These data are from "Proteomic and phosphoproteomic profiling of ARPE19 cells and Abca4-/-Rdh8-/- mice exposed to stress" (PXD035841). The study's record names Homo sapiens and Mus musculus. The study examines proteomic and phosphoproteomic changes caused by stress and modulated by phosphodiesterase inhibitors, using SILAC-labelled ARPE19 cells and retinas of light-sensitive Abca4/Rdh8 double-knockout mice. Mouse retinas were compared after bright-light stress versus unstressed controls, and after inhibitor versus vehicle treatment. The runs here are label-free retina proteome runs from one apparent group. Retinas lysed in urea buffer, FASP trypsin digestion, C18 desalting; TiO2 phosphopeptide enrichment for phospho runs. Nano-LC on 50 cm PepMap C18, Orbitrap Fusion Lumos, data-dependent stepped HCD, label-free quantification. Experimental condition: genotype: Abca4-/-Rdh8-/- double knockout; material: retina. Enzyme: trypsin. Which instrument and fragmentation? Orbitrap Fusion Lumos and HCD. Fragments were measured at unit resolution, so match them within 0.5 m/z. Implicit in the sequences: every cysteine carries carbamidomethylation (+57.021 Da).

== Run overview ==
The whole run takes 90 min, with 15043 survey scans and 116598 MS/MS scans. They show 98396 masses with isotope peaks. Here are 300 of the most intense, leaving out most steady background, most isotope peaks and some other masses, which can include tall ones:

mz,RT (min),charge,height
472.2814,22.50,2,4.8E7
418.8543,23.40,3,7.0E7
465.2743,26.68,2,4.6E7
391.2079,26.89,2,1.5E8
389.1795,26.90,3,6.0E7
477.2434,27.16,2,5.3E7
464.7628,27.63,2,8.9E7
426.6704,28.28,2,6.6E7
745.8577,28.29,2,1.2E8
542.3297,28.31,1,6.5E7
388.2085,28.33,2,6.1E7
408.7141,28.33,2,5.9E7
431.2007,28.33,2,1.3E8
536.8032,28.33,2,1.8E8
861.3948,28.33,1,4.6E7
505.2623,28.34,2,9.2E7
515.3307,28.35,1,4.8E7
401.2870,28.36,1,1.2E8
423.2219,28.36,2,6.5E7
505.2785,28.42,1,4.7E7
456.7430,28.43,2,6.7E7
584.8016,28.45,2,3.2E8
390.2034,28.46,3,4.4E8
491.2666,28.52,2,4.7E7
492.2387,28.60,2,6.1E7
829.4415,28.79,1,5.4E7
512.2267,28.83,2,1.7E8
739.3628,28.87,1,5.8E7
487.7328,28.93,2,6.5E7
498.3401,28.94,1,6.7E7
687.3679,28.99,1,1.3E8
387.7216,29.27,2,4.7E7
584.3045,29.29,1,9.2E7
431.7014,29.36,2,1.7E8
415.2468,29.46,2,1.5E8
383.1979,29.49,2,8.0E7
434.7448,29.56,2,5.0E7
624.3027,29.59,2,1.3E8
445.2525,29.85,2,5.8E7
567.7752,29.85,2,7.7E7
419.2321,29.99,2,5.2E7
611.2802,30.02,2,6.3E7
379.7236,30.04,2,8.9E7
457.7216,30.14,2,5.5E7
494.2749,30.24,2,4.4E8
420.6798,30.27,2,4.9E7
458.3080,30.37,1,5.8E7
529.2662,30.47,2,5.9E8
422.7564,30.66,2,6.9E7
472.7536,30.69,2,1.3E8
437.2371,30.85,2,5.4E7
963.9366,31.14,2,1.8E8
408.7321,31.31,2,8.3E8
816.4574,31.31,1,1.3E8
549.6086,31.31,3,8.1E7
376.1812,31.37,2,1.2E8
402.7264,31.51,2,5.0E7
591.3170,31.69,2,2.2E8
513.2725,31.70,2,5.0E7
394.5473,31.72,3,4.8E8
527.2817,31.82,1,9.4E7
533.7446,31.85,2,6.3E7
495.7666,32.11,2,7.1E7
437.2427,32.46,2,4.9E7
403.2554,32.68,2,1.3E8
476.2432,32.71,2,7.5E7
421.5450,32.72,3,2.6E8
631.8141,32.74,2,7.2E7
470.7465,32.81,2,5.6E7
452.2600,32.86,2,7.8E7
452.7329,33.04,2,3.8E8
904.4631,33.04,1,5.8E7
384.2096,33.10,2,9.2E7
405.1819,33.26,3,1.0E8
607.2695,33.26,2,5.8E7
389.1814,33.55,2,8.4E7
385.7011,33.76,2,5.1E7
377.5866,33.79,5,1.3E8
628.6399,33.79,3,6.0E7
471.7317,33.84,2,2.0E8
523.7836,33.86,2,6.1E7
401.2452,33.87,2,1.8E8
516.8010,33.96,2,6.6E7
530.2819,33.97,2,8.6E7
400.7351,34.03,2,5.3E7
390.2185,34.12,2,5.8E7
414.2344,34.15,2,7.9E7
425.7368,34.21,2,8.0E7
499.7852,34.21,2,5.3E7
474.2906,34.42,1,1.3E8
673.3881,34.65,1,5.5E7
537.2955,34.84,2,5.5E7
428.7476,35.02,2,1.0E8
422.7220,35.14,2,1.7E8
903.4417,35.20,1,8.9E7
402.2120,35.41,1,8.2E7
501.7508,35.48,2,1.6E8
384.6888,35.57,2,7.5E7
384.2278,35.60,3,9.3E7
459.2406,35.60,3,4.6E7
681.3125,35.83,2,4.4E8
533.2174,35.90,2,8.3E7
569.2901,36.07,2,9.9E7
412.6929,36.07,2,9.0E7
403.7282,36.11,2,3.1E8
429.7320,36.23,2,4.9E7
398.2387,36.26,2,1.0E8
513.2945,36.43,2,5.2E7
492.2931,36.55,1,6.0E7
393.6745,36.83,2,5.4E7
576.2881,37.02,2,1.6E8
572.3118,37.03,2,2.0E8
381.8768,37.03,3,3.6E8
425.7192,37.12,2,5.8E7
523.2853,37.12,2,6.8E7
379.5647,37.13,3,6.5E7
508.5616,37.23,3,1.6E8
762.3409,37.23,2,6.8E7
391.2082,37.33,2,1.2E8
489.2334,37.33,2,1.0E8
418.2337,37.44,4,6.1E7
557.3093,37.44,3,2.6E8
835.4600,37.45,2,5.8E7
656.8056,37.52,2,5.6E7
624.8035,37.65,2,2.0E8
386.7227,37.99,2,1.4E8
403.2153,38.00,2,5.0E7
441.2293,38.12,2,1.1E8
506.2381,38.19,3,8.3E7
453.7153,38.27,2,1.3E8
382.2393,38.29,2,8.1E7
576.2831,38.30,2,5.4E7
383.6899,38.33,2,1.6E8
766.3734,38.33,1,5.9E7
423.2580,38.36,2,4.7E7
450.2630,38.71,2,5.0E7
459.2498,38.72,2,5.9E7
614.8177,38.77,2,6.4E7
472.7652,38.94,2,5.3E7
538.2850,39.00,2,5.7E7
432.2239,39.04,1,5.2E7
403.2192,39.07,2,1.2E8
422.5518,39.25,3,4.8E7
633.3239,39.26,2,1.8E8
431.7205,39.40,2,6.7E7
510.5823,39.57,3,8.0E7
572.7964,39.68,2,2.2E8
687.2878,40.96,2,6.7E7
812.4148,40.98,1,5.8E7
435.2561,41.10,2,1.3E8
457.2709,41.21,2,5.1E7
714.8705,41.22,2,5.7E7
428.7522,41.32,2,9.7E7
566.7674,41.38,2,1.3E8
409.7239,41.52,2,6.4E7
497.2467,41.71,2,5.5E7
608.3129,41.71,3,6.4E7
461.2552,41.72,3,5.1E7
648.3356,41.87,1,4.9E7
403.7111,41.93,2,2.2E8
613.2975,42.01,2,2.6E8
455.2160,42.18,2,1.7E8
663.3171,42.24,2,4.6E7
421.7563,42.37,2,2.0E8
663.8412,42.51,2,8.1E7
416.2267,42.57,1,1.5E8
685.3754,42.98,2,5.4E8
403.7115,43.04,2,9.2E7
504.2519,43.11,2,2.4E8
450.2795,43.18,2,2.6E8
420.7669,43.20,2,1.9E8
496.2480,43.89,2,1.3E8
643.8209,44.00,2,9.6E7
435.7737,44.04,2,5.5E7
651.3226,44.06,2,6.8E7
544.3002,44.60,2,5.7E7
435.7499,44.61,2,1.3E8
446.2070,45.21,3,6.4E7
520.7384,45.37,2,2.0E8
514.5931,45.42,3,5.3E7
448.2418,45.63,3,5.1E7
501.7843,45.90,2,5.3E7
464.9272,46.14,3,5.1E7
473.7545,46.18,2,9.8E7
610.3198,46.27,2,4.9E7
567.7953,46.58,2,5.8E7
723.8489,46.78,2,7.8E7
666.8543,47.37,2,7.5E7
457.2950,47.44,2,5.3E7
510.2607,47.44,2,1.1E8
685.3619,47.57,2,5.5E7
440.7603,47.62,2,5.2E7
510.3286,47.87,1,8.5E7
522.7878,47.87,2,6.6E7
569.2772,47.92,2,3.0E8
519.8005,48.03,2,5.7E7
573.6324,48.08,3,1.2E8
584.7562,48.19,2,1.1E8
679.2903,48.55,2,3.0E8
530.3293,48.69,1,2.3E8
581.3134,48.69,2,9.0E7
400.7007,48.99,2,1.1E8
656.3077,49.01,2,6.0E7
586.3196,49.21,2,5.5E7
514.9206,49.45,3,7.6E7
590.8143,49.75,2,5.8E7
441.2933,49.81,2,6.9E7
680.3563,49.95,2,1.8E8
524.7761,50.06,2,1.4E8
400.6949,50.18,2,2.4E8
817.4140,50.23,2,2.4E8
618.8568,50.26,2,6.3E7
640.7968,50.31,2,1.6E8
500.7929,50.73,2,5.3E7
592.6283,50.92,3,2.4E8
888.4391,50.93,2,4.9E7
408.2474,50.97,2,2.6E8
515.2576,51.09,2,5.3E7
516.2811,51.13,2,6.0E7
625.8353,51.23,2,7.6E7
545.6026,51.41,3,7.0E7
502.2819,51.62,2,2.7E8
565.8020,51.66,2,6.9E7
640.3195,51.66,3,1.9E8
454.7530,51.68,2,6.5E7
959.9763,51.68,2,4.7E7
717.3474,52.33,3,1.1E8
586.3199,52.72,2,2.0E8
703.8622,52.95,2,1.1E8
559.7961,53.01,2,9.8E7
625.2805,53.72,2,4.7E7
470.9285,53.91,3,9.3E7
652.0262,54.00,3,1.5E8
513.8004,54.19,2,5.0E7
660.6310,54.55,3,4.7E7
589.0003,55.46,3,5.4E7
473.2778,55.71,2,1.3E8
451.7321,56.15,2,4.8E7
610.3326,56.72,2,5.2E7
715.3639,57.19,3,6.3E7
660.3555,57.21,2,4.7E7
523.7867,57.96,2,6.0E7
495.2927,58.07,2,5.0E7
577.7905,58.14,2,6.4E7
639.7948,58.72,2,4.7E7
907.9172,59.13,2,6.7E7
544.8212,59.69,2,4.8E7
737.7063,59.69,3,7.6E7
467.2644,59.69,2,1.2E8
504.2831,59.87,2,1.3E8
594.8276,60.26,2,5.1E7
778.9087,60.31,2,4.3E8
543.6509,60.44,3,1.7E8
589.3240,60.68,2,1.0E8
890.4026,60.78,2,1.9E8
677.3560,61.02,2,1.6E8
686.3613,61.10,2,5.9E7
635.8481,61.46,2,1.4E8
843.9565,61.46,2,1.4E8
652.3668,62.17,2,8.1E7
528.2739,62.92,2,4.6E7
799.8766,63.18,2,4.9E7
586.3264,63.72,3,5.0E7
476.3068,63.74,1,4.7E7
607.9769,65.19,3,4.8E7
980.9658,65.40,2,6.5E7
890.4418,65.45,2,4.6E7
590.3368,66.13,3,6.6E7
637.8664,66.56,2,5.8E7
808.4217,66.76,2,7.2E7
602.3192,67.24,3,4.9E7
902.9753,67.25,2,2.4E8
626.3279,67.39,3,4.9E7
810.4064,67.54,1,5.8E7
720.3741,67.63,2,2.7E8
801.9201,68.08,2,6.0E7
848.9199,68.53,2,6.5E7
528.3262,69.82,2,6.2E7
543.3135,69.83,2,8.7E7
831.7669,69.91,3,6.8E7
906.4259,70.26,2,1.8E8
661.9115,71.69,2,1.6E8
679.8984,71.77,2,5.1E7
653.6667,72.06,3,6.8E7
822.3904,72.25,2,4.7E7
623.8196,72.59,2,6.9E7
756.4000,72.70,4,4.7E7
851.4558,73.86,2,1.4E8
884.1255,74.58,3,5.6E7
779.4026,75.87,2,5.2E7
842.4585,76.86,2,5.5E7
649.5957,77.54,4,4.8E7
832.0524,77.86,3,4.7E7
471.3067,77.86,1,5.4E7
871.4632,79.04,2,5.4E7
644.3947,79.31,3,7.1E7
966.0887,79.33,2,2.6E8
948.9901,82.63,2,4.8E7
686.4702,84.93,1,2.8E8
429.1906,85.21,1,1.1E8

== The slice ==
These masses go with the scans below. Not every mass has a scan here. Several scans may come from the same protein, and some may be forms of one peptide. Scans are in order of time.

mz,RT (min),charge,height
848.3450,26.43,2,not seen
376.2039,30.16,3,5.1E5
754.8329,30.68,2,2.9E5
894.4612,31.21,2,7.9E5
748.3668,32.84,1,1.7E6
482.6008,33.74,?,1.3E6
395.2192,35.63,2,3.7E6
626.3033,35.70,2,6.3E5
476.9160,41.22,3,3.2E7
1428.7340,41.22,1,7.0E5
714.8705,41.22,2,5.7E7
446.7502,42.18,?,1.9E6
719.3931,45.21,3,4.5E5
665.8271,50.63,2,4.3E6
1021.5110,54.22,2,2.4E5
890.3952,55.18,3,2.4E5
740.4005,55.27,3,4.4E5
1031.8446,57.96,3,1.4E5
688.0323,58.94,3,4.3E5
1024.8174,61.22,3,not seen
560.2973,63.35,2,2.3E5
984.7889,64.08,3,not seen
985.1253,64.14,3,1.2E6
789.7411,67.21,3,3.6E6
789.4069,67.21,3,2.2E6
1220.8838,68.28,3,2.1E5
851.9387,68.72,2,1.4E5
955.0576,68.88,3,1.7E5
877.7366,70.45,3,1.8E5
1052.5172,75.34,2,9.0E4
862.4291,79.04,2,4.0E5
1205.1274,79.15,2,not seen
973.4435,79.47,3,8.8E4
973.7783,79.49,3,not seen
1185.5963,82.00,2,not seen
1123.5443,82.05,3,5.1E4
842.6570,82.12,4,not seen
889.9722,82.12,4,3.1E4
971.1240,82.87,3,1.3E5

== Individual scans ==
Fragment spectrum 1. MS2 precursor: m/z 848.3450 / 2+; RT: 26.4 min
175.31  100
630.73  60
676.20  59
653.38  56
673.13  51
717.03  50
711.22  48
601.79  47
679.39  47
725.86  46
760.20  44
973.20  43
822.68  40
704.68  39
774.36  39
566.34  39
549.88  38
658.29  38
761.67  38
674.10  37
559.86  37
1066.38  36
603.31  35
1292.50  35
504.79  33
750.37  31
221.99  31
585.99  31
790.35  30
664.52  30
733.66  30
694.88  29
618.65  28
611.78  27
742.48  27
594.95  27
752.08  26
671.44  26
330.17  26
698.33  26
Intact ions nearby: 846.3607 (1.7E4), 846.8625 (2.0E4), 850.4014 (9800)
ID: SSSSGSHQDSATSEGDR with an M+1 precursor
How sure: 60%
Other possibilities: SSSSGSHQ[Deamidated]DSATSEGDR (5%); something else (35%)
Deamidation and a 13C precursor both add about 1 Da.
Peak identities for the first candidate: y1 or b2 175.31 | y8 822.68 | y6 664.52 | y15-H2O^2+ or b16-H2O^2+ 752.08 | y3-NH3 330.17

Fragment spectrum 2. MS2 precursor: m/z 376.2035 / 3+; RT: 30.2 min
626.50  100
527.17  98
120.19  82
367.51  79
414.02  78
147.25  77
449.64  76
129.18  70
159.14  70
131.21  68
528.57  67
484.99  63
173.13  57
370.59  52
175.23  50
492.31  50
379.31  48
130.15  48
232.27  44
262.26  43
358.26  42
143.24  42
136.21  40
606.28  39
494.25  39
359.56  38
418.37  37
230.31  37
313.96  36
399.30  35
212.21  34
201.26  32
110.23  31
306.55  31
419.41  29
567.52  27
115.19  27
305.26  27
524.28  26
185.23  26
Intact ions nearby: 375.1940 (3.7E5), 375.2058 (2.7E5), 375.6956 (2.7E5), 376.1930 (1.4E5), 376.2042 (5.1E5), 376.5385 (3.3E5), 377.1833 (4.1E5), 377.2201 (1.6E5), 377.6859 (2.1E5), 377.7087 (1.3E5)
ID: ASAASLVQHSR
How sure: 99%
Peak identities: y5 626.50 | y7^2+ 414.02 | y8^2+ 449.64 | b2 159.14 | a2 131.21 | y10^2+ 528.57 | y9^2+ 484.99 | y1 175.23 | y2 262.26 | y5^2+ 313.96 | y3 399.30 | Imm-H 110.23

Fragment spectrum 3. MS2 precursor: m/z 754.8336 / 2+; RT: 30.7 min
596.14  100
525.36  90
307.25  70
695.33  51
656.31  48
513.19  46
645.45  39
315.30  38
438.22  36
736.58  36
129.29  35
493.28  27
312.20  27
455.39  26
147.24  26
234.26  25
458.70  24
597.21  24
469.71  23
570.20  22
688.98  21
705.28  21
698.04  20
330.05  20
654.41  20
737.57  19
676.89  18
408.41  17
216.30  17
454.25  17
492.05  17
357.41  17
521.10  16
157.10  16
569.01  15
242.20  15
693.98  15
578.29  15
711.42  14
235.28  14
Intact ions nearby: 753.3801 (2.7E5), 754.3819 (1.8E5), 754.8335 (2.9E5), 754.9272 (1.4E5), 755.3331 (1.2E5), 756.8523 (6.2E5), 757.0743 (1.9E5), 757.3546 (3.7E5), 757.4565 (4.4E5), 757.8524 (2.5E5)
ID: NSQQNNQVASMCK
How sure: 99%
Peak identities: y5 596.14 | y4 525.36 | y2 307.25 | y6 695.33 | y3 438.22 | y1-H2O 129.29 | b3-H2O 312.20 | y1 147.24 | y5 iso1 597.21 | y12^2+ 698.04 | b3 330.05 | y11^2+ 654.41 | y5-H2O 578.29

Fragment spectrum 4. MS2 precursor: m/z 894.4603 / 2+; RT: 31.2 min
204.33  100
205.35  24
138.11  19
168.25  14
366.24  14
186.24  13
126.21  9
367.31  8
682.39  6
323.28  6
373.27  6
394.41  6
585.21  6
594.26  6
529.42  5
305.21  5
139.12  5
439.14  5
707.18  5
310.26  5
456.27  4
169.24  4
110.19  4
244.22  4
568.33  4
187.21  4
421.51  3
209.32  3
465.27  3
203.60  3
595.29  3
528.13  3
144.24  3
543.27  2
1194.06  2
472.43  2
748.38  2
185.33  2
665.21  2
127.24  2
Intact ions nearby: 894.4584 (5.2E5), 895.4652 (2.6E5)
ID: GQHAAEIQPLAQSHATK with an M+1 precursor
How sure: 80%
Other possibilities: GQHAAEIQPLAQ[Deamidated]SHATK (5%); something else (15%)
Deamidation and a 13C precursor both add about 1 Da.
Peak identities for the first candidate: b2-H2O 168.25 | a4 366.24 | b2 186.24 | b3 323.28 | b4 394.41 | b6 594.26 | b3-H2O 305.21 | y4-NH3 439.14 | y4 456.27 | Imm-H 110.19 | b5 465.27 | b6 iso1 595.29 | y5 543.27

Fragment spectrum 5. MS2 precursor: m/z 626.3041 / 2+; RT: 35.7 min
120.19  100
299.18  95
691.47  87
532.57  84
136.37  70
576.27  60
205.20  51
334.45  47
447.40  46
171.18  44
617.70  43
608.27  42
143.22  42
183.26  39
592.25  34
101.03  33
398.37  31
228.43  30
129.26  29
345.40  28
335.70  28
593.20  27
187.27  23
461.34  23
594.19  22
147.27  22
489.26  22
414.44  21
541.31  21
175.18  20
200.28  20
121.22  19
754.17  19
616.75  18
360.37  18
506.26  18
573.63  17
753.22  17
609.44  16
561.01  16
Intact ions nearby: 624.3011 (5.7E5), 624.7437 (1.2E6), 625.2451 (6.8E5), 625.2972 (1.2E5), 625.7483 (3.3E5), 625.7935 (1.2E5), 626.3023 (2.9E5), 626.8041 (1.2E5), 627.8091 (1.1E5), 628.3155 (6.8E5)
ID: AVQVYDSEANR
How sure: 99%
Peak identities: b3 299.18 | y6 691.47 | Imm-Y 136.37 | y5 576.27 | b2 171.18 | parent-H2O^2+ 617.70 | a2 143.22 | b4 398.37 | y4 489.26 | y9^2+ 541.31 | y1 175.18 | y3 360.37

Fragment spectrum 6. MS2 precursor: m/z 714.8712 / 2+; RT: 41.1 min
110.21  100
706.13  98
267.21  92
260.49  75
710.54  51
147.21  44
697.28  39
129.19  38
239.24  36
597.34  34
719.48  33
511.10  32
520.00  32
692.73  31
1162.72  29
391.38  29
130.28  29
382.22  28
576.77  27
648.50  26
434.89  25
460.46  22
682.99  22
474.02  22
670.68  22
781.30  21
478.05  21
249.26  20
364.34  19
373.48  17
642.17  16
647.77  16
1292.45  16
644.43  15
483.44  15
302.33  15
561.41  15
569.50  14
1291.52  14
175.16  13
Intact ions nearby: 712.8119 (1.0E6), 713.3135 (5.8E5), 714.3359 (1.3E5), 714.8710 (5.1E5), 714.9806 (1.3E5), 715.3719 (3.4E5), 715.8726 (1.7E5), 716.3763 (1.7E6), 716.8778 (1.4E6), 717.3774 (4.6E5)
ID: HEDTNLASSTIIK
How sure: 99%
Peak identities: parent-H2O^2+ 706.13 | b2 267.21 | b6 710.54 | y1 147.21 | y1-H2O 129.19 | a2 239.24 | b5 597.34 | y7 719.48 | y11 1162.72 | b7^2+ 391.38 | b3 382.22 | y6 648.50 | b8^2+ 434.89 | y9^2+ 474.02 | b7 781.30 | b2-H2O 249.26 | b3-H2O 364.34 | y3 373.48 | b12^2+ 642.17 | b4 483.44 | y5 561.41

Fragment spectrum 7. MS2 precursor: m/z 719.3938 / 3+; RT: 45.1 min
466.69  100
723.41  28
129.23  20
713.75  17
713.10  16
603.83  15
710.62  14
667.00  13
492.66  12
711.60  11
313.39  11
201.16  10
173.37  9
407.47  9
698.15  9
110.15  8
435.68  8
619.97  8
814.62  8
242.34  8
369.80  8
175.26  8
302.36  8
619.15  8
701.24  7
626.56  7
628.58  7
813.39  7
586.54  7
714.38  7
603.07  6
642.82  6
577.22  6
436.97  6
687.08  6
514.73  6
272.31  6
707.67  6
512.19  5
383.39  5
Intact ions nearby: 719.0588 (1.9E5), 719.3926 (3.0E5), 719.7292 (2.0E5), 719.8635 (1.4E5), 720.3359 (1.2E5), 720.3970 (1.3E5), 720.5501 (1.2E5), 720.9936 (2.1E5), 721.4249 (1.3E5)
ID: KLASQGDSIGSQLGPIHPPPR with an M+1 precursor
How sure: 85%
Other possibilities: something else (15%)
Peak identities: y9^2+ 492.66 | b3 313.39 | y7^2+ 407.47 | Imm-H 110.15 | y16^2+ 814.62 | b2 242.34 | y1 175.26 | y5^2+ 302.36 | y12^2+ 628.58 | y2 272.31 | b4-NH3 383.39

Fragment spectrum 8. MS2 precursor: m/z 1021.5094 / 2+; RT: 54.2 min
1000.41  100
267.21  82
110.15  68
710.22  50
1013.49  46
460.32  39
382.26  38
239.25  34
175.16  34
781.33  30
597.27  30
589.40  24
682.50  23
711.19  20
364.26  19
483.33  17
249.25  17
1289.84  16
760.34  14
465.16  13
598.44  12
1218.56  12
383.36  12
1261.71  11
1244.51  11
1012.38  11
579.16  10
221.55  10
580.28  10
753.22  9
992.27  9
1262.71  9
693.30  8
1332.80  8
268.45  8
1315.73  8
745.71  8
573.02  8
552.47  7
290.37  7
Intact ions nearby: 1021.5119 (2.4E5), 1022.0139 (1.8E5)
Compared with scan 6, the neutral mass is about 613.28 Da heavier. Recurring here: scan 6's b2, b3, b4, b5, b6 and b7. Shifted by that mass: that scan's y1 to 760.34 (y6 here), y6 to 1261.71 (y11 here), y7 to 1332.80 (y12 here).
ID: HEDTNLASSTIIK[Carbamyl]EGIDR
How sure: 90%
Peak identities: b2 267.21 | b6 710.22 | parent-NH3^2+ 1013.49 | y4 460.32 | b3 382.26 | a2 239.25 | y1 175.16 | b7 781.33 | b5 597.27 | y5 589.40 | a6 682.50 | b6 iso1 711.19 | b3-H2O 364.26 | b4 483.33 | b2-H2O 249.25 | y6 760.34 | b4-H2O 465.16 | b5 iso1 598.44 | b3 iso1 383.36 | y11 1261.71 | parent-H2O^2+ 1012.38 | b5-H2O 579.16 | a7 753.22 | y11 iso1 1262.71 | b6-NH3 693.30 | y12 1332.80 | y12-NH3 1315.73 | y2 290.37

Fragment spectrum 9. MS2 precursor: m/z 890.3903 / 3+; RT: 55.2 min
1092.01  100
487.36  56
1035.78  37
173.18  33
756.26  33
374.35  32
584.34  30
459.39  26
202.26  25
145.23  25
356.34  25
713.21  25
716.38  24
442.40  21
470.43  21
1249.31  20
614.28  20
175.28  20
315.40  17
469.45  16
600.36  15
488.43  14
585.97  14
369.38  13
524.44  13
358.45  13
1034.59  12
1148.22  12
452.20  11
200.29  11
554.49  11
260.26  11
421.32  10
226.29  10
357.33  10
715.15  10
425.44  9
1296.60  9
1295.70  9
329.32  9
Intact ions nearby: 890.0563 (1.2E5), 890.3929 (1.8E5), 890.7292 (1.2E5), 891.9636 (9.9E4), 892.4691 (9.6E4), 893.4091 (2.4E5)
ID: TASNIIDVSAADSQGMEQ[Deamidated]HEYMDR
How sure: 55%
Other possibilities: TASNIIDVSAADSQ[Deamidated]GMEQHEYMDR (35%)
Positional isomers that this scan does not fully resolve.
Peak identities for the first candidate: y19^2+ 1092.01 | b5 487.36 | y18^2+ 1035.78 | b2 173.18 | y12^2+ 756.26 | b4 374.35 | y4 584.34 | a5 459.39 | a2 145.23 | b4-H2O 356.34 | y5 or y11^2+ 713.21 | b5-NH3 470.43 | y22^2+ 1249.31 | b13-H2O^2+ 614.28 | y1 175.28 | b5-H2O 469.45 | b6 600.36 | b5 iso1 488.43 | b7^2+ 358.45 | b20-H2O^2+ 1034.59 | b3 260.26 | y3 421.32 | y10 1296.60

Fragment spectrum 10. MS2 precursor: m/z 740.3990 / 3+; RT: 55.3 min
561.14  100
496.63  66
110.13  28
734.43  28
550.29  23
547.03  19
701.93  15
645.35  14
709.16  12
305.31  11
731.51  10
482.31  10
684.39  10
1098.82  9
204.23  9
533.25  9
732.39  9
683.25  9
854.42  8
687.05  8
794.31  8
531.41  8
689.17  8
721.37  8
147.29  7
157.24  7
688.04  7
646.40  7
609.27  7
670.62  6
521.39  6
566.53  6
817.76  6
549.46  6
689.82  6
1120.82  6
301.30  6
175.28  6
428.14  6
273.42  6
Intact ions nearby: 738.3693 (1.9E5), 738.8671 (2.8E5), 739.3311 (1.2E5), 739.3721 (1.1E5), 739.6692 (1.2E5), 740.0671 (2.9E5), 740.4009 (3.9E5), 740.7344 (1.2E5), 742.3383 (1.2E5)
ID: RLEAELAAHEPAIQGVLDTGK with an M+1 precursor
How sure: 45%
Other possibilities: RLEAELAAHEPAIQ[Deamidated]GVLDTGK (10%); something else (45%)
Peak identities for the first candidate: b10^2+ 561.14 | b9^2+ 496.63 | Imm-H 110.13 | parent-H2O^3+ 734.43 | y11^2+ 550.29 | y3 305.31 | y11 1098.82 | y2 204.23 | y5 533.25 | y13^2+ 683.25 | b8 854.42 | b15^2+ 794.31 | y1 147.29 | b11^2+ 609.27 | y8 817.76 | b10 1120.82 | b8^2+ 428.14

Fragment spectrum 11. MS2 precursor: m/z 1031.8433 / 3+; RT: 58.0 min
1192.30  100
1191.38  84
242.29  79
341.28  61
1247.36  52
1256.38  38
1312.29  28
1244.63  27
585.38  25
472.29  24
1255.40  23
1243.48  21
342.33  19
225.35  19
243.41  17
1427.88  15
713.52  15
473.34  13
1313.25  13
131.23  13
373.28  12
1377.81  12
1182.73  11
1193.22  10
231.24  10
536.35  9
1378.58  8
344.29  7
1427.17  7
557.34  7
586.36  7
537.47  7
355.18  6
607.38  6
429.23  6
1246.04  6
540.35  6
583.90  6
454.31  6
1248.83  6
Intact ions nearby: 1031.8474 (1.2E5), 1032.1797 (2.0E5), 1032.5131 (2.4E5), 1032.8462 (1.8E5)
ID: LQVMIQPSEDIVRPEN[Deamidated]GPEQPQAGSSASK
How sure: 65%
Other possibilities: LQVMIQPSEDIVRPENGPEQ[Deamidated]PQAGSSASK (10%); LQVMIQPSEDIVRPENGPEQPQ[Deamidated]AGSSASK (10%); something else (15%)
Positional isomers that this scan does not fully resolve.
Peak identities for the first candidate: y23^2+ 1191.38 | b2 242.29 | b3 341.28 | b5 585.38 | b4 472.29 | y24^2+ 1255.40 | b6 713.52 | y6 536.35 | y27^2+ 1427.17 | a5 557.34 | b5 iso1 586.36 | y7 607.38 | y24-H2O^2+ 1246.04 | b4-H2O 454.31

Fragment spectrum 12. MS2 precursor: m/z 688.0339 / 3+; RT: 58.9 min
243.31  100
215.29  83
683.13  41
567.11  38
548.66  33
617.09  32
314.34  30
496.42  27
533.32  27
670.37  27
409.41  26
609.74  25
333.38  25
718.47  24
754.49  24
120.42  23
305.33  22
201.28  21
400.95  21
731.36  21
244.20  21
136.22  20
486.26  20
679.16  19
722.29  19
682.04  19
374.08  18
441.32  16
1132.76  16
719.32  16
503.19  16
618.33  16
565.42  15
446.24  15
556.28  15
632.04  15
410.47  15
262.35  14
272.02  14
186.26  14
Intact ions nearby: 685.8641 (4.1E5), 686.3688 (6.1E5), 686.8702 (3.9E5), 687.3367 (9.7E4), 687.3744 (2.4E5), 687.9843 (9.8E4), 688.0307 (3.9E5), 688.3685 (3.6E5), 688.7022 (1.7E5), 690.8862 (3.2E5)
ID: LEAELAAHEPAIQGVLDTGK
How sure: 99%
Peak identities: b2 243.31 | a2 215.29 | y13^2+ 683.13 | b11^2+ 567.11 | b3 314.34 | y5 533.32 | y8^2+ or b8-H2O^2+ 409.41 | y14^2+ 718.47 | y3 305.33 | b11 1132.76 | y15^3+ 503.19 | b5 556.28 | y2-H2O 186.26

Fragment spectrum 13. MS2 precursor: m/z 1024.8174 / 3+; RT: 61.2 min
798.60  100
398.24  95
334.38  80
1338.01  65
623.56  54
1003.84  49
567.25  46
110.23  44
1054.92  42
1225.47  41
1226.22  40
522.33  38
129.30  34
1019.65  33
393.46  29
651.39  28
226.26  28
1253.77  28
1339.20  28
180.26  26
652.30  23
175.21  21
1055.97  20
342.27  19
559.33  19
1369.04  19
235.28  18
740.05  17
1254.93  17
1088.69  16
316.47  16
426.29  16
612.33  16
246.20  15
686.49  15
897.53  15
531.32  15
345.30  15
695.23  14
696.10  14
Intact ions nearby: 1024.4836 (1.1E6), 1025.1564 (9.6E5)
ID: LM[Oxidation]HPQPEDPAKESVQ[Deamidated]DENLVFEEFAR
How sure: 65%
Other possibilities: LM[Oxidation]HPQPEDPAKESVQDEN[Deamidated]LVFEEFAR (10%); LM[Oxidation]HPQPEDPAKESVQDENLVFEEFAR with an M+1 precursor (10%)
Peak identities for the first candidate: y6 798.60 | b3 398.24 | y23^2+ 1338.01 | b5 623.56 | b10^2+ 567.25 | Imm-H 110.23 | y18^2+ 1054.92 | y21^2+ 1225.47 | y4 522.33 | y3 393.46 | y5 651.39 | y10 1253.77 | y1 175.21 | y11 1369.04 | y10 iso1 1254.93 | b19^2+ 1088.69 | y2 246.20 | y7 897.53 | b9^2+ 531.32

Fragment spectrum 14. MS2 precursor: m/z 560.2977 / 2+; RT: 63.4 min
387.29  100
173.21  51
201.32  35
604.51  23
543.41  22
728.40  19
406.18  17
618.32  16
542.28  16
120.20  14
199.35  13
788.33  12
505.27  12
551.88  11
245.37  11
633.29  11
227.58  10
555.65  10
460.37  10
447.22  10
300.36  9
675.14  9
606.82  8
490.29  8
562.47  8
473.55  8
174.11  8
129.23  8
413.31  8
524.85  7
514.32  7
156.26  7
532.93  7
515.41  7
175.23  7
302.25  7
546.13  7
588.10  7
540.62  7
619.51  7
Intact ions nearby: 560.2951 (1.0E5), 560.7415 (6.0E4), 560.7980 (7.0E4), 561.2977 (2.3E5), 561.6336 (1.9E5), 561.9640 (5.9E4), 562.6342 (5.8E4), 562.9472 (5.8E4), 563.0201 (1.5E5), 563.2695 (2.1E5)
ID: TVMGILVSYH
How sure: 99%
Peak identities: a2 173.21 | b2 201.32 | y3 406.18 | y5 618.32 | y7 788.33 | y4 505.27 | y8^2+ 460.37 | y1 156.26 | y5 iso1 619.51

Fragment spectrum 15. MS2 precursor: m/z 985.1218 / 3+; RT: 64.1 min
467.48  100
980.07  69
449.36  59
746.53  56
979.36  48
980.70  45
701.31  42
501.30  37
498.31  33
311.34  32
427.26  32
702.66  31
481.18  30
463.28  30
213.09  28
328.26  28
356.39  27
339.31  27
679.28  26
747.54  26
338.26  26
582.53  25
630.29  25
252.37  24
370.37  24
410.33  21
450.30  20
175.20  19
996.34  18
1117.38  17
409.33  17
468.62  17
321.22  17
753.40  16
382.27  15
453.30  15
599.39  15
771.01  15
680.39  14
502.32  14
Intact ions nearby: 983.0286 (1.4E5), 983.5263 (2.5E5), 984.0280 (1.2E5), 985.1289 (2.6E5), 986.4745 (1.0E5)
ID: QAQVATGGGPGAPPGSQ[Deamidated]PDYSAAWAEYYR
How sure: 25%
Other possibilities: QAQVATGGGPGAPPGSQPDYSAAWAEYYR with an M+1 precursor (10%); something else (65%)
Peak identities for the first candidate: y17^2+ 980.07 | y12^2+ 746.53 | parent-H2O^3+ 979.36 | y5 701.31 | y3 501.30 | b5 498.31 | b4 427.26 | b3 328.26 | y2 338.26 | y4 630.29 | b4-NH3 410.33 | y1 175.20 | b4-H2O 409.33 | y2-NH3 321.22 | b9-NH3 753.40 | b6 599.39 | y3 iso1 502.32

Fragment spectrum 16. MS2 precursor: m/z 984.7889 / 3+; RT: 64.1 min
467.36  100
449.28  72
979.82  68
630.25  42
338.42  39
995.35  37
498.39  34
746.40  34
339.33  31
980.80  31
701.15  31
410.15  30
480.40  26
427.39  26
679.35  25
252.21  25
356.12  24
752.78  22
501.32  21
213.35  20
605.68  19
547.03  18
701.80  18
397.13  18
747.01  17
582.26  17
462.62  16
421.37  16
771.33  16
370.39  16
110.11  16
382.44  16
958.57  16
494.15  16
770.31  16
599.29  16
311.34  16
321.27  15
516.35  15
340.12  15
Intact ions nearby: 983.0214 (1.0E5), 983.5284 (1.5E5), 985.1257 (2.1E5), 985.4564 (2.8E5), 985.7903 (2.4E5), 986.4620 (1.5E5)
ID: QAQVATGGGPGAPPGSQPDYSAAWAEYYR
How sure: 90%
Peak identities: y17^2+ 979.82 | y4 630.25 | y2 338.42 | b12 995.35 | b5 498.39 | y12^2+ 746.40 | y5 701.15 | b4 427.39 | y3 501.32 | b13^2+ 547.03 | y7 958.57 | b9 770.31 | b6 599.29 | y2-NH3 321.27

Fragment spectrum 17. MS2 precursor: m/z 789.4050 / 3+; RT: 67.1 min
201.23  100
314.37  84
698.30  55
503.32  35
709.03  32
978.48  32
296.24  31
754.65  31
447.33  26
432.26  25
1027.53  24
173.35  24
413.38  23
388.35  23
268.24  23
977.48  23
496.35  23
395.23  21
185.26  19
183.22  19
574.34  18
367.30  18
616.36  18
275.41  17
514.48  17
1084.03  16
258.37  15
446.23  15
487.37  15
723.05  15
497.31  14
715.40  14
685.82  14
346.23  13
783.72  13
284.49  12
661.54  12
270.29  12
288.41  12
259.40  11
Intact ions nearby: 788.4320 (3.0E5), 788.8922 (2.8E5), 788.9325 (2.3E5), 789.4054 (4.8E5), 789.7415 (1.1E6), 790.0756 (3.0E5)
ID: EAIVTSEELGQDLEHVEVLQK
How sure: 99%
Peak identities: b2 201.23 | b3 314.37 | y12^2+ 698.30 | y13^3+ 503.32 | b3-H2O 296.24 | y13^2+ 754.65 | a2 173.35 | b4 413.38 | y3 388.35 | y17^2+ 977.48 | b5-H2O 496.35 | b4-H2O 395.23 | b2-H2O 183.22 | y5 616.36 | y2 275.41 | b5 514.48 | y19^2+ 1084.03 | y4 487.37 | y19^3+ 723.05 | y6 715.40 | parent-H2O^3+ 783.72

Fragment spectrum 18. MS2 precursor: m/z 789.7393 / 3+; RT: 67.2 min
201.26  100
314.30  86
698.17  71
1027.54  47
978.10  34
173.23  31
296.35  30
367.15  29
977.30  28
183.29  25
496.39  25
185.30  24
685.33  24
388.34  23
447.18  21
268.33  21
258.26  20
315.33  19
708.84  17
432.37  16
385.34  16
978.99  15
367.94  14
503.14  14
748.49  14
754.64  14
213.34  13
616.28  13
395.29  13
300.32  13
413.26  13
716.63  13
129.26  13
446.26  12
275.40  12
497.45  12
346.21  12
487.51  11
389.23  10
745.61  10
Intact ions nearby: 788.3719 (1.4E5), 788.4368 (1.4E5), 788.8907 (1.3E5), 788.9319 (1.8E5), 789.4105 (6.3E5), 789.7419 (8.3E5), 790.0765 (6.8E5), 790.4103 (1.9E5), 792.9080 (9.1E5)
ID: EAIVTSEELGQ[Deamidated]DLEHVEVLQK
How sure: 45%
Other possibilities: EAIVTSEELGQDLEHVEVLQK with an M+1 precursor (25%); something else (30%)
Deamidation and a 13C precursor both add about 1 Da.
Peak identities for the first candidate: b2 201.26 | b3 314.30 | y12^2+ 698.17 | y18^2+ 1027.54 | y17^2+ 978.10 | a2 173.23 | b3-H2O 296.35 | b2-H2O 183.29 | b5-H2O 496.39 | y3 388.34 | y11^3+ 447.18 | y2-NH3 258.26 | a4 385.34 | y5 616.28 | b4-H2O 395.29 | b4 413.26 | y2 275.40 | y4 487.51

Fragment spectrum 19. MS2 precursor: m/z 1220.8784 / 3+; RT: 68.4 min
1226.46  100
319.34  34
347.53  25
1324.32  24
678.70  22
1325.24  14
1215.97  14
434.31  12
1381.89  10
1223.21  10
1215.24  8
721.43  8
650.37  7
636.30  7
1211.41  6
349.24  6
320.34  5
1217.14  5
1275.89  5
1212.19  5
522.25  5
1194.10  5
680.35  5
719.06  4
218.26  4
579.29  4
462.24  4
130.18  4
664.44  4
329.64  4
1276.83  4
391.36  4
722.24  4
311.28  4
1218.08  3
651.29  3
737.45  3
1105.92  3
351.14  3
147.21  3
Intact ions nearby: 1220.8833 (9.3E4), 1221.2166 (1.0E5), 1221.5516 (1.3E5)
ID: CWSSDTYNPVPGVMHGVPSSNN[Deamidated]YQGGFGTTLMAK
How sure: 25%
Other possibilities: CWSSDTYNPVPGVMHGVPSSNNYQ[Deamidated]GGFGTTLMAK (25%); CWSSDTYNPVPGVMHGVPSSN[Deamidated]NYQGGFGTTLMAK (25%); something else (25%)
Positional isomers that this scan does not fully resolve.
Peak identities for the first candidate: y24^2+ 1226.46 | a2 319.34 | y26^2+ 1324.32 | b3 434.31 | parent-H2O^3+ 1215.24 | y7 721.43 | b5 636.30 | y3 349.24 | y25^2+ 1275.89 | y2 218.26 | y4 462.24 | y1-NH3 130.18 | y6 664.44 | y7 iso1 722.24 | b6 737.45 | y32^3+ 1105.92 | y1 147.21

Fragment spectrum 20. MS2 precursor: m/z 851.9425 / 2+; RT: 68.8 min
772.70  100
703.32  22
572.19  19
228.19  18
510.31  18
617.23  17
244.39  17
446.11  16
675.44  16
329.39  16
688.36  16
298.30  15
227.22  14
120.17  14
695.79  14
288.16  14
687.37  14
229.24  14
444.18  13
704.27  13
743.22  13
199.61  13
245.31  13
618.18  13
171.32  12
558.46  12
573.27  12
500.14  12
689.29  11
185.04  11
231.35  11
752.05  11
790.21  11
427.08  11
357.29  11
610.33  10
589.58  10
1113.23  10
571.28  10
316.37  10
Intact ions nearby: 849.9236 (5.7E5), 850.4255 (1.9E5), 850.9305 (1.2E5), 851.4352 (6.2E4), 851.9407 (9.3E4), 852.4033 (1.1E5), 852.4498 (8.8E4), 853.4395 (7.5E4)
ID: GGLQSFLLDPAQTEAR
How sure: 90%
Peak identities: y7 772.70 | b7 703.32 | b6-H2O 572.19 | b3 228.19 | y6 675.44 | Imm-F 120.17 | b7 iso1 704.27 | y3-H2O 357.29

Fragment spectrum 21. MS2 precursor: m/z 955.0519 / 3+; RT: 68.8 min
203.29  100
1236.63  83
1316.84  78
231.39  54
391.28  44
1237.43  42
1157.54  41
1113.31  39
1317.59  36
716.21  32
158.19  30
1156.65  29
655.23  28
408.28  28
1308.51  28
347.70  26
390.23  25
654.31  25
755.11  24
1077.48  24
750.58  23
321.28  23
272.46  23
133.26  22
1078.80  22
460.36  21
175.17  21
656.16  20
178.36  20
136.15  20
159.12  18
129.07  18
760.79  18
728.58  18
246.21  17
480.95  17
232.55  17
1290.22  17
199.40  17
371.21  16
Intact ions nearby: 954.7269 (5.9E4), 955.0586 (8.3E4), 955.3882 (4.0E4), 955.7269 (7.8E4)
ID: MVCCSAWSEDHPICN[Deamidated]LFTCGFDR
How sure: 60%
Other possibilities: MVCCSAWSEDHPICNLFTCGFDR with an M+1 precursor (20%); something else (20%)
Deamidation and a 13C precursor both add about 1 Da.
Peak identities for the first candidate: a2 203.29 | y21^2+ 1316.84 | b2 231.39 | b3 391.28 | y18^2+ 1113.31 | y1-NH3 158.19 | y5 654.31 | y1 175.17

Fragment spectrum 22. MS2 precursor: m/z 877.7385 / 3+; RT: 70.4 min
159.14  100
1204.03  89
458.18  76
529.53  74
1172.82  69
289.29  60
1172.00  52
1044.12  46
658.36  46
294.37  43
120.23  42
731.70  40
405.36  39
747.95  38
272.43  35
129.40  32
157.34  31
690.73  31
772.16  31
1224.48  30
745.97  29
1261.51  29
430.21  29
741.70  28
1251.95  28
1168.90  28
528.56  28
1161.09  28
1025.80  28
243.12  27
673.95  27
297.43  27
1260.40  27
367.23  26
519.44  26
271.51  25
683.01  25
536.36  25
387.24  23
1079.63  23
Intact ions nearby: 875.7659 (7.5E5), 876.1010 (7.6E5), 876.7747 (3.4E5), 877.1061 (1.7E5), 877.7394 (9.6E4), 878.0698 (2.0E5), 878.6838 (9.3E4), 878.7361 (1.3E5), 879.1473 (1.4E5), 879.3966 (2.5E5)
ID: QCWAEASEQRPTFDEIFNQFK
How sure: 90%
Peak identities: Imm-W 159.14 | b2 289.29 | y19^2+ 1172.00 | b5-NH3 658.36 | y2 294.37 | Imm-F 120.23 | y4-NH3 519.44 | y4 536.36

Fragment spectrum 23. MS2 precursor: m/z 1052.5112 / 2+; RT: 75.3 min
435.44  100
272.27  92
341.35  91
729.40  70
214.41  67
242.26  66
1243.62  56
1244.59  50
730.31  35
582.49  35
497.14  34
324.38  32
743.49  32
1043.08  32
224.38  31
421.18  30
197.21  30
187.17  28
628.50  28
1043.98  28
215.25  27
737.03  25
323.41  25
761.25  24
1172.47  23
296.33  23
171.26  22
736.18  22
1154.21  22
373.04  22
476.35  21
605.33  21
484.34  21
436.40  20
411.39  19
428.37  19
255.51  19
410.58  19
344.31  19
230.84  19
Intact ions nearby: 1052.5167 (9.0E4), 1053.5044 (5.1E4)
ID: QLVSSMDVAETNVFFYPR with an M+1 precursor
How sure: 85%
Other possibilities: something else (15%)
Peak identities: y3 435.44 | y2 272.27 | b3 341.35 | y5 729.40 | a2 214.41 | b2 242.26 | y10 1243.62 | y10 iso1 1244.59 | y5 iso1 730.31 | y4 582.49 | b3-NH3 324.38 | b7-H2O 743.49 | parent-H2O^2+ 1043.08 | b6-H2O 628.50 | b3-H2O 323.41 | b7 761.25 | y9 1172.47 | y3 iso1 436.40 | b4-NH3 411.39 | b4 428.37

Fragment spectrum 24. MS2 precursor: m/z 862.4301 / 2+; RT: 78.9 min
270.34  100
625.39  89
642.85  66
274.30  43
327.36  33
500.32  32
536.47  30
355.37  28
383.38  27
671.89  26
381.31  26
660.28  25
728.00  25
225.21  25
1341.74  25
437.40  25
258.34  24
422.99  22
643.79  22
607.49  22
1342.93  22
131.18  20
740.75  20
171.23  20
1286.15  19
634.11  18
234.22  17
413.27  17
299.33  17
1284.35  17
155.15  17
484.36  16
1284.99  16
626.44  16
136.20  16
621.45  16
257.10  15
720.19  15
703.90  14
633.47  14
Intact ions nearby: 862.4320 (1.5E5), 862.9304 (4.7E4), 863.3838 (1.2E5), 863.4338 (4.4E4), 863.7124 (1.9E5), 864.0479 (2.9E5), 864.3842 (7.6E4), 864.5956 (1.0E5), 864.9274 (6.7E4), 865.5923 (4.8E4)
ID: IGVIGPWTCDPFFSK
How sure: 99%
Peak identities: b3 270.34 | y5 625.39 | y10^2+ 642.85 | a4 355.37 | b4 383.38 | y3 381.31 | y12^2+ 728.00 | y11 1341.74 | y5-H2O 607.49 | y11 iso1 1342.93 | b2 171.23 | y10-H2O^2+ 634.11 | y2 234.22 | y5 iso1 626.44

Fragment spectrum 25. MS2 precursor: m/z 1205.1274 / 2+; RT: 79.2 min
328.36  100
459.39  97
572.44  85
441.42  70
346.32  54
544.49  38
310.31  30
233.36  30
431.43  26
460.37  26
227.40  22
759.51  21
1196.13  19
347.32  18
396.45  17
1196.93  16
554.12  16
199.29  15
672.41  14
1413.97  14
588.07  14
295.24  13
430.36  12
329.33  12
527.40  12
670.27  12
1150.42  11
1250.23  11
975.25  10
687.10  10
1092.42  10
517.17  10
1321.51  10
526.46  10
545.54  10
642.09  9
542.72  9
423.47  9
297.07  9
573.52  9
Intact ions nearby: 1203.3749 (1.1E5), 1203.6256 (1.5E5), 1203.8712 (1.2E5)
ID: IITMLPSSMN[Deamidated]AVEVYSGANGILK
How sure: 55%
Other possibilities: IITMLPSSMNAVEVYSGANGILK with an M+1 precursor (20%); something else (25%)
Deamidation and a 13C precursor both add about 1 Da.
Peak identities for the first candidate: b3 328.36 | b4 459.39 | b5 572.44 | b4-H2O 441.42 | y5 544.49 | b3-H2O 310.31 | a4 431.43 | b4 iso1 460.37 | b2 227.40 | y8 759.51 | parent-H2O^2+ 1196.13 | a2 199.29 | y7 672.41 | y4 430.36 | y5-NH3 527.40 | y21^2+ 1092.42 | y5-H2O 526.46 | y5 iso1 545.54 | b5 iso1 573.52

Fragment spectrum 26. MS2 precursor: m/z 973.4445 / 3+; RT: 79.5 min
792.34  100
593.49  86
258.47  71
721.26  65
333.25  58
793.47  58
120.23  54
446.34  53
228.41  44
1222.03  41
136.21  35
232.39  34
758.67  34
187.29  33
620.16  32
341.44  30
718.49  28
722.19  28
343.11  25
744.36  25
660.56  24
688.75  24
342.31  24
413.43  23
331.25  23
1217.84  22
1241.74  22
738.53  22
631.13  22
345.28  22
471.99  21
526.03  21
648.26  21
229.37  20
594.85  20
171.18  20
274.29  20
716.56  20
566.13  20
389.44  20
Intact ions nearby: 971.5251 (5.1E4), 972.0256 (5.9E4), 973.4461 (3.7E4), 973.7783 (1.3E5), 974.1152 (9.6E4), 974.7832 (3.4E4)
ID: GEAYNLFEHNCNTFSNEVAQFLTGR
How sure: 90%
Peak identities: y7 or y14^2+ 792.34 | y5 593.49 | b3 258.47 | y6 721.26 | y3 333.25 | Imm-F 120.23 | y4 446.34 | y11 1222.03 | Imm-Y 136.21 | y2 232.39 | b2 187.29 | y6 iso1 722.19 | b6 648.26 | b12-H2O^2+ 716.56

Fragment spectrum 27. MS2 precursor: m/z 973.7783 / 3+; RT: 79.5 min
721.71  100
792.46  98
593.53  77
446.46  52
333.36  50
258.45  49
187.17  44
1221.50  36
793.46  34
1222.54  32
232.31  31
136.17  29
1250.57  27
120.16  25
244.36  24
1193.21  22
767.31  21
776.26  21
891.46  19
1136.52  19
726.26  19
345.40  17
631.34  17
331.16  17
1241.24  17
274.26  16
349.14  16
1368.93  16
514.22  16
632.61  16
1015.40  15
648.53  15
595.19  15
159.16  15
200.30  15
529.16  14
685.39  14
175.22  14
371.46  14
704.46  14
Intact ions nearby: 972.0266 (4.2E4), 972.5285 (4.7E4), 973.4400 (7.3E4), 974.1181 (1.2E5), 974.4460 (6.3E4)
ID: GEAYNLFEHN[Deamidated]CNTFSNEVAQFLTGR
How sure: 45%
Other possibilities: GEAYNLFEHNCN[Deamidated]TFSNEVAQFLTGR (35%); GEAYNLFEHNCNTFSNEVAQFLTGR with an M+1 precursor (10%)
Peak identities for the first candidate: y6 721.71 | y7 or y14^2+ 792.46 | y5 593.53 | y4 446.46 | y3 333.36 | b3 258.45 | b2 187.17 | y11 1221.50 | y11 iso1 1222.54 | y2 232.31 | Imm-Y 136.17 | Imm-F 120.16 | y20^2+ 1193.21 | b13^2+ 776.26 | y8 891.46 | y19^2+ 1136.52 | b12^2+ 726.26 | b6-NH3 631.34 | y21-H2O^2+ 1241.24 | y12 1368.93 | b17^2+ 1015.40 | b6 648.53 | a2 159.16 | y1 175.22 | y6-NH3 704.46

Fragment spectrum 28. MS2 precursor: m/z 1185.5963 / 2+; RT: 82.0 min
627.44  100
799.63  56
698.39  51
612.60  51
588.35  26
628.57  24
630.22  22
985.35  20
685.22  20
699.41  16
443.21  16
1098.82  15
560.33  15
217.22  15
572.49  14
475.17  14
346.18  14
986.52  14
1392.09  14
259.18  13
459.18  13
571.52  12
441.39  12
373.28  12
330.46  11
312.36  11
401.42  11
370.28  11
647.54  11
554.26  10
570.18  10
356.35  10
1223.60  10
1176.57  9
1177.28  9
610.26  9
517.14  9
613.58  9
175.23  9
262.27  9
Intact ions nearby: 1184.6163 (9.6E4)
ID: LSEEEPSEEELLWTAPELLR
How sure: 99%
Peak identities: y5 627.44 | y7 799.63 | y6 698.39 | b5 588.35 | y5 iso1 628.57 | y8 985.35 | b6 685.22 | y6 iso1 699.41 | y9 1098.82 | a5 560.33 | y8 iso1 986.52 | b4 459.18 | b4-H2O 441.39 | b3 330.46 | b3-H2O 312.36 | y3 401.42 | b5-H2O 570.18 | parent-H2O^2+ 1176.57 | y1 175.23

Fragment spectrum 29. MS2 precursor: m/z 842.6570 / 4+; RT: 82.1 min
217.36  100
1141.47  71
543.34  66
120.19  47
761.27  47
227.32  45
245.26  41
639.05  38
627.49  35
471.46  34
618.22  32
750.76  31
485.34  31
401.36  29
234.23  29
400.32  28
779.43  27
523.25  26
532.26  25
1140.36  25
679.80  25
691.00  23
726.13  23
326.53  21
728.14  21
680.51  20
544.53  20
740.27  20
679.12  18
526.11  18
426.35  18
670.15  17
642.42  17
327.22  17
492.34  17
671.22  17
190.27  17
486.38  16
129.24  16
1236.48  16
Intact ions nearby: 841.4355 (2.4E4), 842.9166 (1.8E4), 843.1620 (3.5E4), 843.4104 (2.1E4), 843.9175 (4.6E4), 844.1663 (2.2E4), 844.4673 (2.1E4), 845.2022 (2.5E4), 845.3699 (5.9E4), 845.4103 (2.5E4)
ID: SALQAIGVEAHQAIMIGDDIVGDVGGAQQCGMR
How sure: 90%
Peak identities: b15^2+ or y6-H2O 761.27 | b13^2+ 639.05 | b5 471.46 | y12^2+ 618.22 | b4 400.32 | y6 779.43 | y4 523.25 | y10^2+ 532.26 | y5^2+ 326.53 | b8 740.27

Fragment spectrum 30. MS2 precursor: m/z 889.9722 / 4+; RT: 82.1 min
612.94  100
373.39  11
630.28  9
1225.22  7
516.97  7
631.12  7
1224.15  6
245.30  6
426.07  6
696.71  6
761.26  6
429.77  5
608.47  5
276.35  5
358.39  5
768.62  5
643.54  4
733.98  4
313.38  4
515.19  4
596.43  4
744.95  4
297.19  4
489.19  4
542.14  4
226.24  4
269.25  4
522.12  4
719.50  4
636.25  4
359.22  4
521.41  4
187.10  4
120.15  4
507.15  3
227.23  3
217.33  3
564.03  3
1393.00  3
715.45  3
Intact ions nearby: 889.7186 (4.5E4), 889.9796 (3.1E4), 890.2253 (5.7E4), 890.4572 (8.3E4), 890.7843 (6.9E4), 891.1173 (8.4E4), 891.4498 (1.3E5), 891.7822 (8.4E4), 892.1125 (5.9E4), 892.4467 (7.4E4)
ID: ASNPFLPSGAPPTGPSVTNPFQPAPPATLTLN[Deamidated]QLR
How sure: 10%
Other possibilities: ASNPFLPSGAPPTGPSVTNPFQPAPPATLTLNQ[Deamidated]LR (10%); ASNPFLPSGAPPTGPSVTNPFQPAPPATLTLNQLR with an M+1 precursor (5%); something else (75%)
Peak identities for the first candidate: y11^2+ 612.94 | y6^2+ 373.39 | b6 630.28 | b5 516.97 | y7^2+ 429.77

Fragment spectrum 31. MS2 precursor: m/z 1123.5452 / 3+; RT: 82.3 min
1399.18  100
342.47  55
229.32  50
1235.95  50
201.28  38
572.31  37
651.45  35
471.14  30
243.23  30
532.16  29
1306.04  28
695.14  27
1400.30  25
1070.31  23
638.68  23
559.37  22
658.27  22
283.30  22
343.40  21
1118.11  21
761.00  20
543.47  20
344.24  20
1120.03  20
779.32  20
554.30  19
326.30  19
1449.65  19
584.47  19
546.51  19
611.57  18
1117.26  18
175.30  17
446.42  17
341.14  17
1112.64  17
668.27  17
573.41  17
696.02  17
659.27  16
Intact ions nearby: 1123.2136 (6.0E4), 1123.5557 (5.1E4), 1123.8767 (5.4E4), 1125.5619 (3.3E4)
ID: not identified

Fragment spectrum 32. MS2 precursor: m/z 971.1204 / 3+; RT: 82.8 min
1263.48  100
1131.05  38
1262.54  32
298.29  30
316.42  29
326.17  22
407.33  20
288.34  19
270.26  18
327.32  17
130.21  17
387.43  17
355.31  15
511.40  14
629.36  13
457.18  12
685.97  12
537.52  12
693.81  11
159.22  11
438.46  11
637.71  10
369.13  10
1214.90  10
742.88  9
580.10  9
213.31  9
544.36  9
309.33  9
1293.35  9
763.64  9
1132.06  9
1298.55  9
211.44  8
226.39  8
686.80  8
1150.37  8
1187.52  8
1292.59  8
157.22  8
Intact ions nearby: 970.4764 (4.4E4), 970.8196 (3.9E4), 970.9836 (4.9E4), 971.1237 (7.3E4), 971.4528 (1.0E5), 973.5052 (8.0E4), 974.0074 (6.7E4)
ID: EWAPGAEGVFLTGEFSGWN[Deamidated]PFSHPYK
How sure: 45%
Other possibilities: EWAPGAEGVFLTGEFSGWNPFSHPYK with an M+1 precursor (25%); something else (30%)
Deamidation and a 13C precursor both add about 1 Da.
Peak identities for the first candidate: y23^2+ 1263.48 | b2-H2O 298.29 | b2 316.42 | y3 407.33 | a2 288.34 | y1-NH3 130.21 | b3 387.43 | Imm-W 159.22 | y7^2+ 438.46 | y22^2+ 1214.90 | y4 544.36 | b24-H2O^2+ 1292.59

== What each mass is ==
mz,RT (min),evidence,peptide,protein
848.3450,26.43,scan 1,SSSSGSHQDSATSEGDR with an M+1 precursor (uncertain),"Cdkn2aip, if the peptide is right"
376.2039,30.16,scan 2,ASAASLVQHSR,Gucy2f
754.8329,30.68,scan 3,NSQQNNQVASMCK,Glmn
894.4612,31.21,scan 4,GQHAAEIQPLAQSHATK with an M+1 precursor (uncertain),Mb
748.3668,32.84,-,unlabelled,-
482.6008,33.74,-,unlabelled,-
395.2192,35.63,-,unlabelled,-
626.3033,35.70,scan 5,AVQVYDSEANR,Klhl36
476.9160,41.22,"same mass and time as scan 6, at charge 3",HEDTNLASSTIIK,Sag
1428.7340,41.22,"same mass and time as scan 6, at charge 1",HEDTNLASSTIIK,Sag
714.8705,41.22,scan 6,HEDTNLASSTIIK,Sag
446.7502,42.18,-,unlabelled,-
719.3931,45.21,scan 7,KLASQGDSIGSQLGPIHPPPR with an M+1 precursor,Khsrp
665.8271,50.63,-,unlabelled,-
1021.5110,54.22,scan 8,HEDTNLASSTIIK[Carbamyl]EGIDR,Sag
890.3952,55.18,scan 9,TASNIIDVSAADSQGMEQ[Deamidated]HEYMDR (site uncertain),Lamtor1
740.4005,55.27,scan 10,RLEAELAAHEPAIQGVLDTGK with an M+1 precursor (only a guess),"Sptan1, if the peptide is right"
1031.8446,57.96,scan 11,LQVMIQPSEDIVRPEN[Deamidated]GPEQPQAGSSASK (site uncertain),Slc6a1
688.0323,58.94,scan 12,LEAELAAHEPAIQGVLDTGK,Sptan1
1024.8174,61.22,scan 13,LM[Oxidation]HPQPEDPAKESVQ[Deamidated]DENLVFEEFAR (modification uncertain),Sag
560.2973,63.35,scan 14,TVMGILVSYH,Sag
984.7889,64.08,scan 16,QAQVATGGGPGAPPGSQPDYSAAWAEYYR,Khsrp
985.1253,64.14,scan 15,QAQVATGGGPGAPPGSQ[Deamidated]PDYSAAWAEYYR (only a guess),"Khsrp, if the peptide is right"
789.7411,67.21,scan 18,EAIVTSEELGQ[Deamidated]DLEHVEVLQK (only a guess),"Sptan1, if the peptide is right"
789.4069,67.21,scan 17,EAIVTSEELGQDLEHVEVLQK,Sptan1
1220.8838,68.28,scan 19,CWSSDTYNPVPGVMHGVPSSNN[Deamidated]YQGGFGTTLMAK (only a guess),"Hibadh, if the peptide is right"
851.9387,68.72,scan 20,GGLQSFLLDPAQTEAR,Epb41l1
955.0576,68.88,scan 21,MVCCSAWSEDHPICN[Deamidated]LFTCGFDR (uncertain),"Wdr37, if the peptide is right"
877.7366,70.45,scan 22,QCWAEASEQRPTFDEIFNQFK,Gucy2f
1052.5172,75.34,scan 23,QLVSSMDVAETNVFFYPR with an M+1 precursor,Sec24c
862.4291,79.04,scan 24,IGVIGPWTCDPFFSK,Gucy2f
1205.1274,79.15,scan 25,IITMLPSSMN[Deamidated]AVEVYSGANGILK (uncertain),"Hibadh, if the peptide is right"
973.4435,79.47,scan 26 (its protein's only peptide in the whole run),GEAYNLFEHNCNTFSNEVAQFLTGR,Desi1 (rests on one peptide)
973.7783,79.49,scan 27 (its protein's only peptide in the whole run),GEAYNLFEHN[Deamidated]CNTFSNEVAQFLTGR (modification uncertain),Desi1 (rests on one peptide)
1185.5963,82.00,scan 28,LSEEEPSEEELLWTAPELLR,Gucy2f
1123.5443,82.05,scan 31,unlabelled,-
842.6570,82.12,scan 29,SALQAIGVEAHQAIMIGDDIVGDVGGAQQCGMR,Lhpp
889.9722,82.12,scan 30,ASNPFLPSGAPPTGPSVTNPFQPAPPATLTLN[Deamidated]QLR (only a guess),"Epn1, if the peptide is right"
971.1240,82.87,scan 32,EWAPGAEGVFLTGEFSGWN[Deamidated]PFSHPYK (only a guess),"Gbe1, if the peptide is right"

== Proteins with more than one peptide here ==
- Scans 2, 22, 24 and 28: 4 peptides of Retinal guanylyl cyclase 2 (Gucy2f, Q5SDA5). These scans cover residues 55-69, 373-383, 700-719 and 790-810 of its 1108 residues.
- Scans 6, 8, 13 and 14: 4 peptides of S-arrestin (Sag, P20443). These scans cover residues 302-329 and 356-381 of its 403 residues.
- Scans 7 and 16: 2 peptides of Far upstream element-binding protein 2 (Khsrp, Q3U0V1). These scans cover residues 123-143 and 656-684 of its 748 residues. Scan 15 may belong here too.
- Scans 12 and 17: 2 peptides of Spectrin alpha chain, non-erythrocytic 1 (Sptan1, P16546). These scans cover residues 169-189 and 1809-1828 of its 2472 residues. Scans 10 and 18 may belong here too.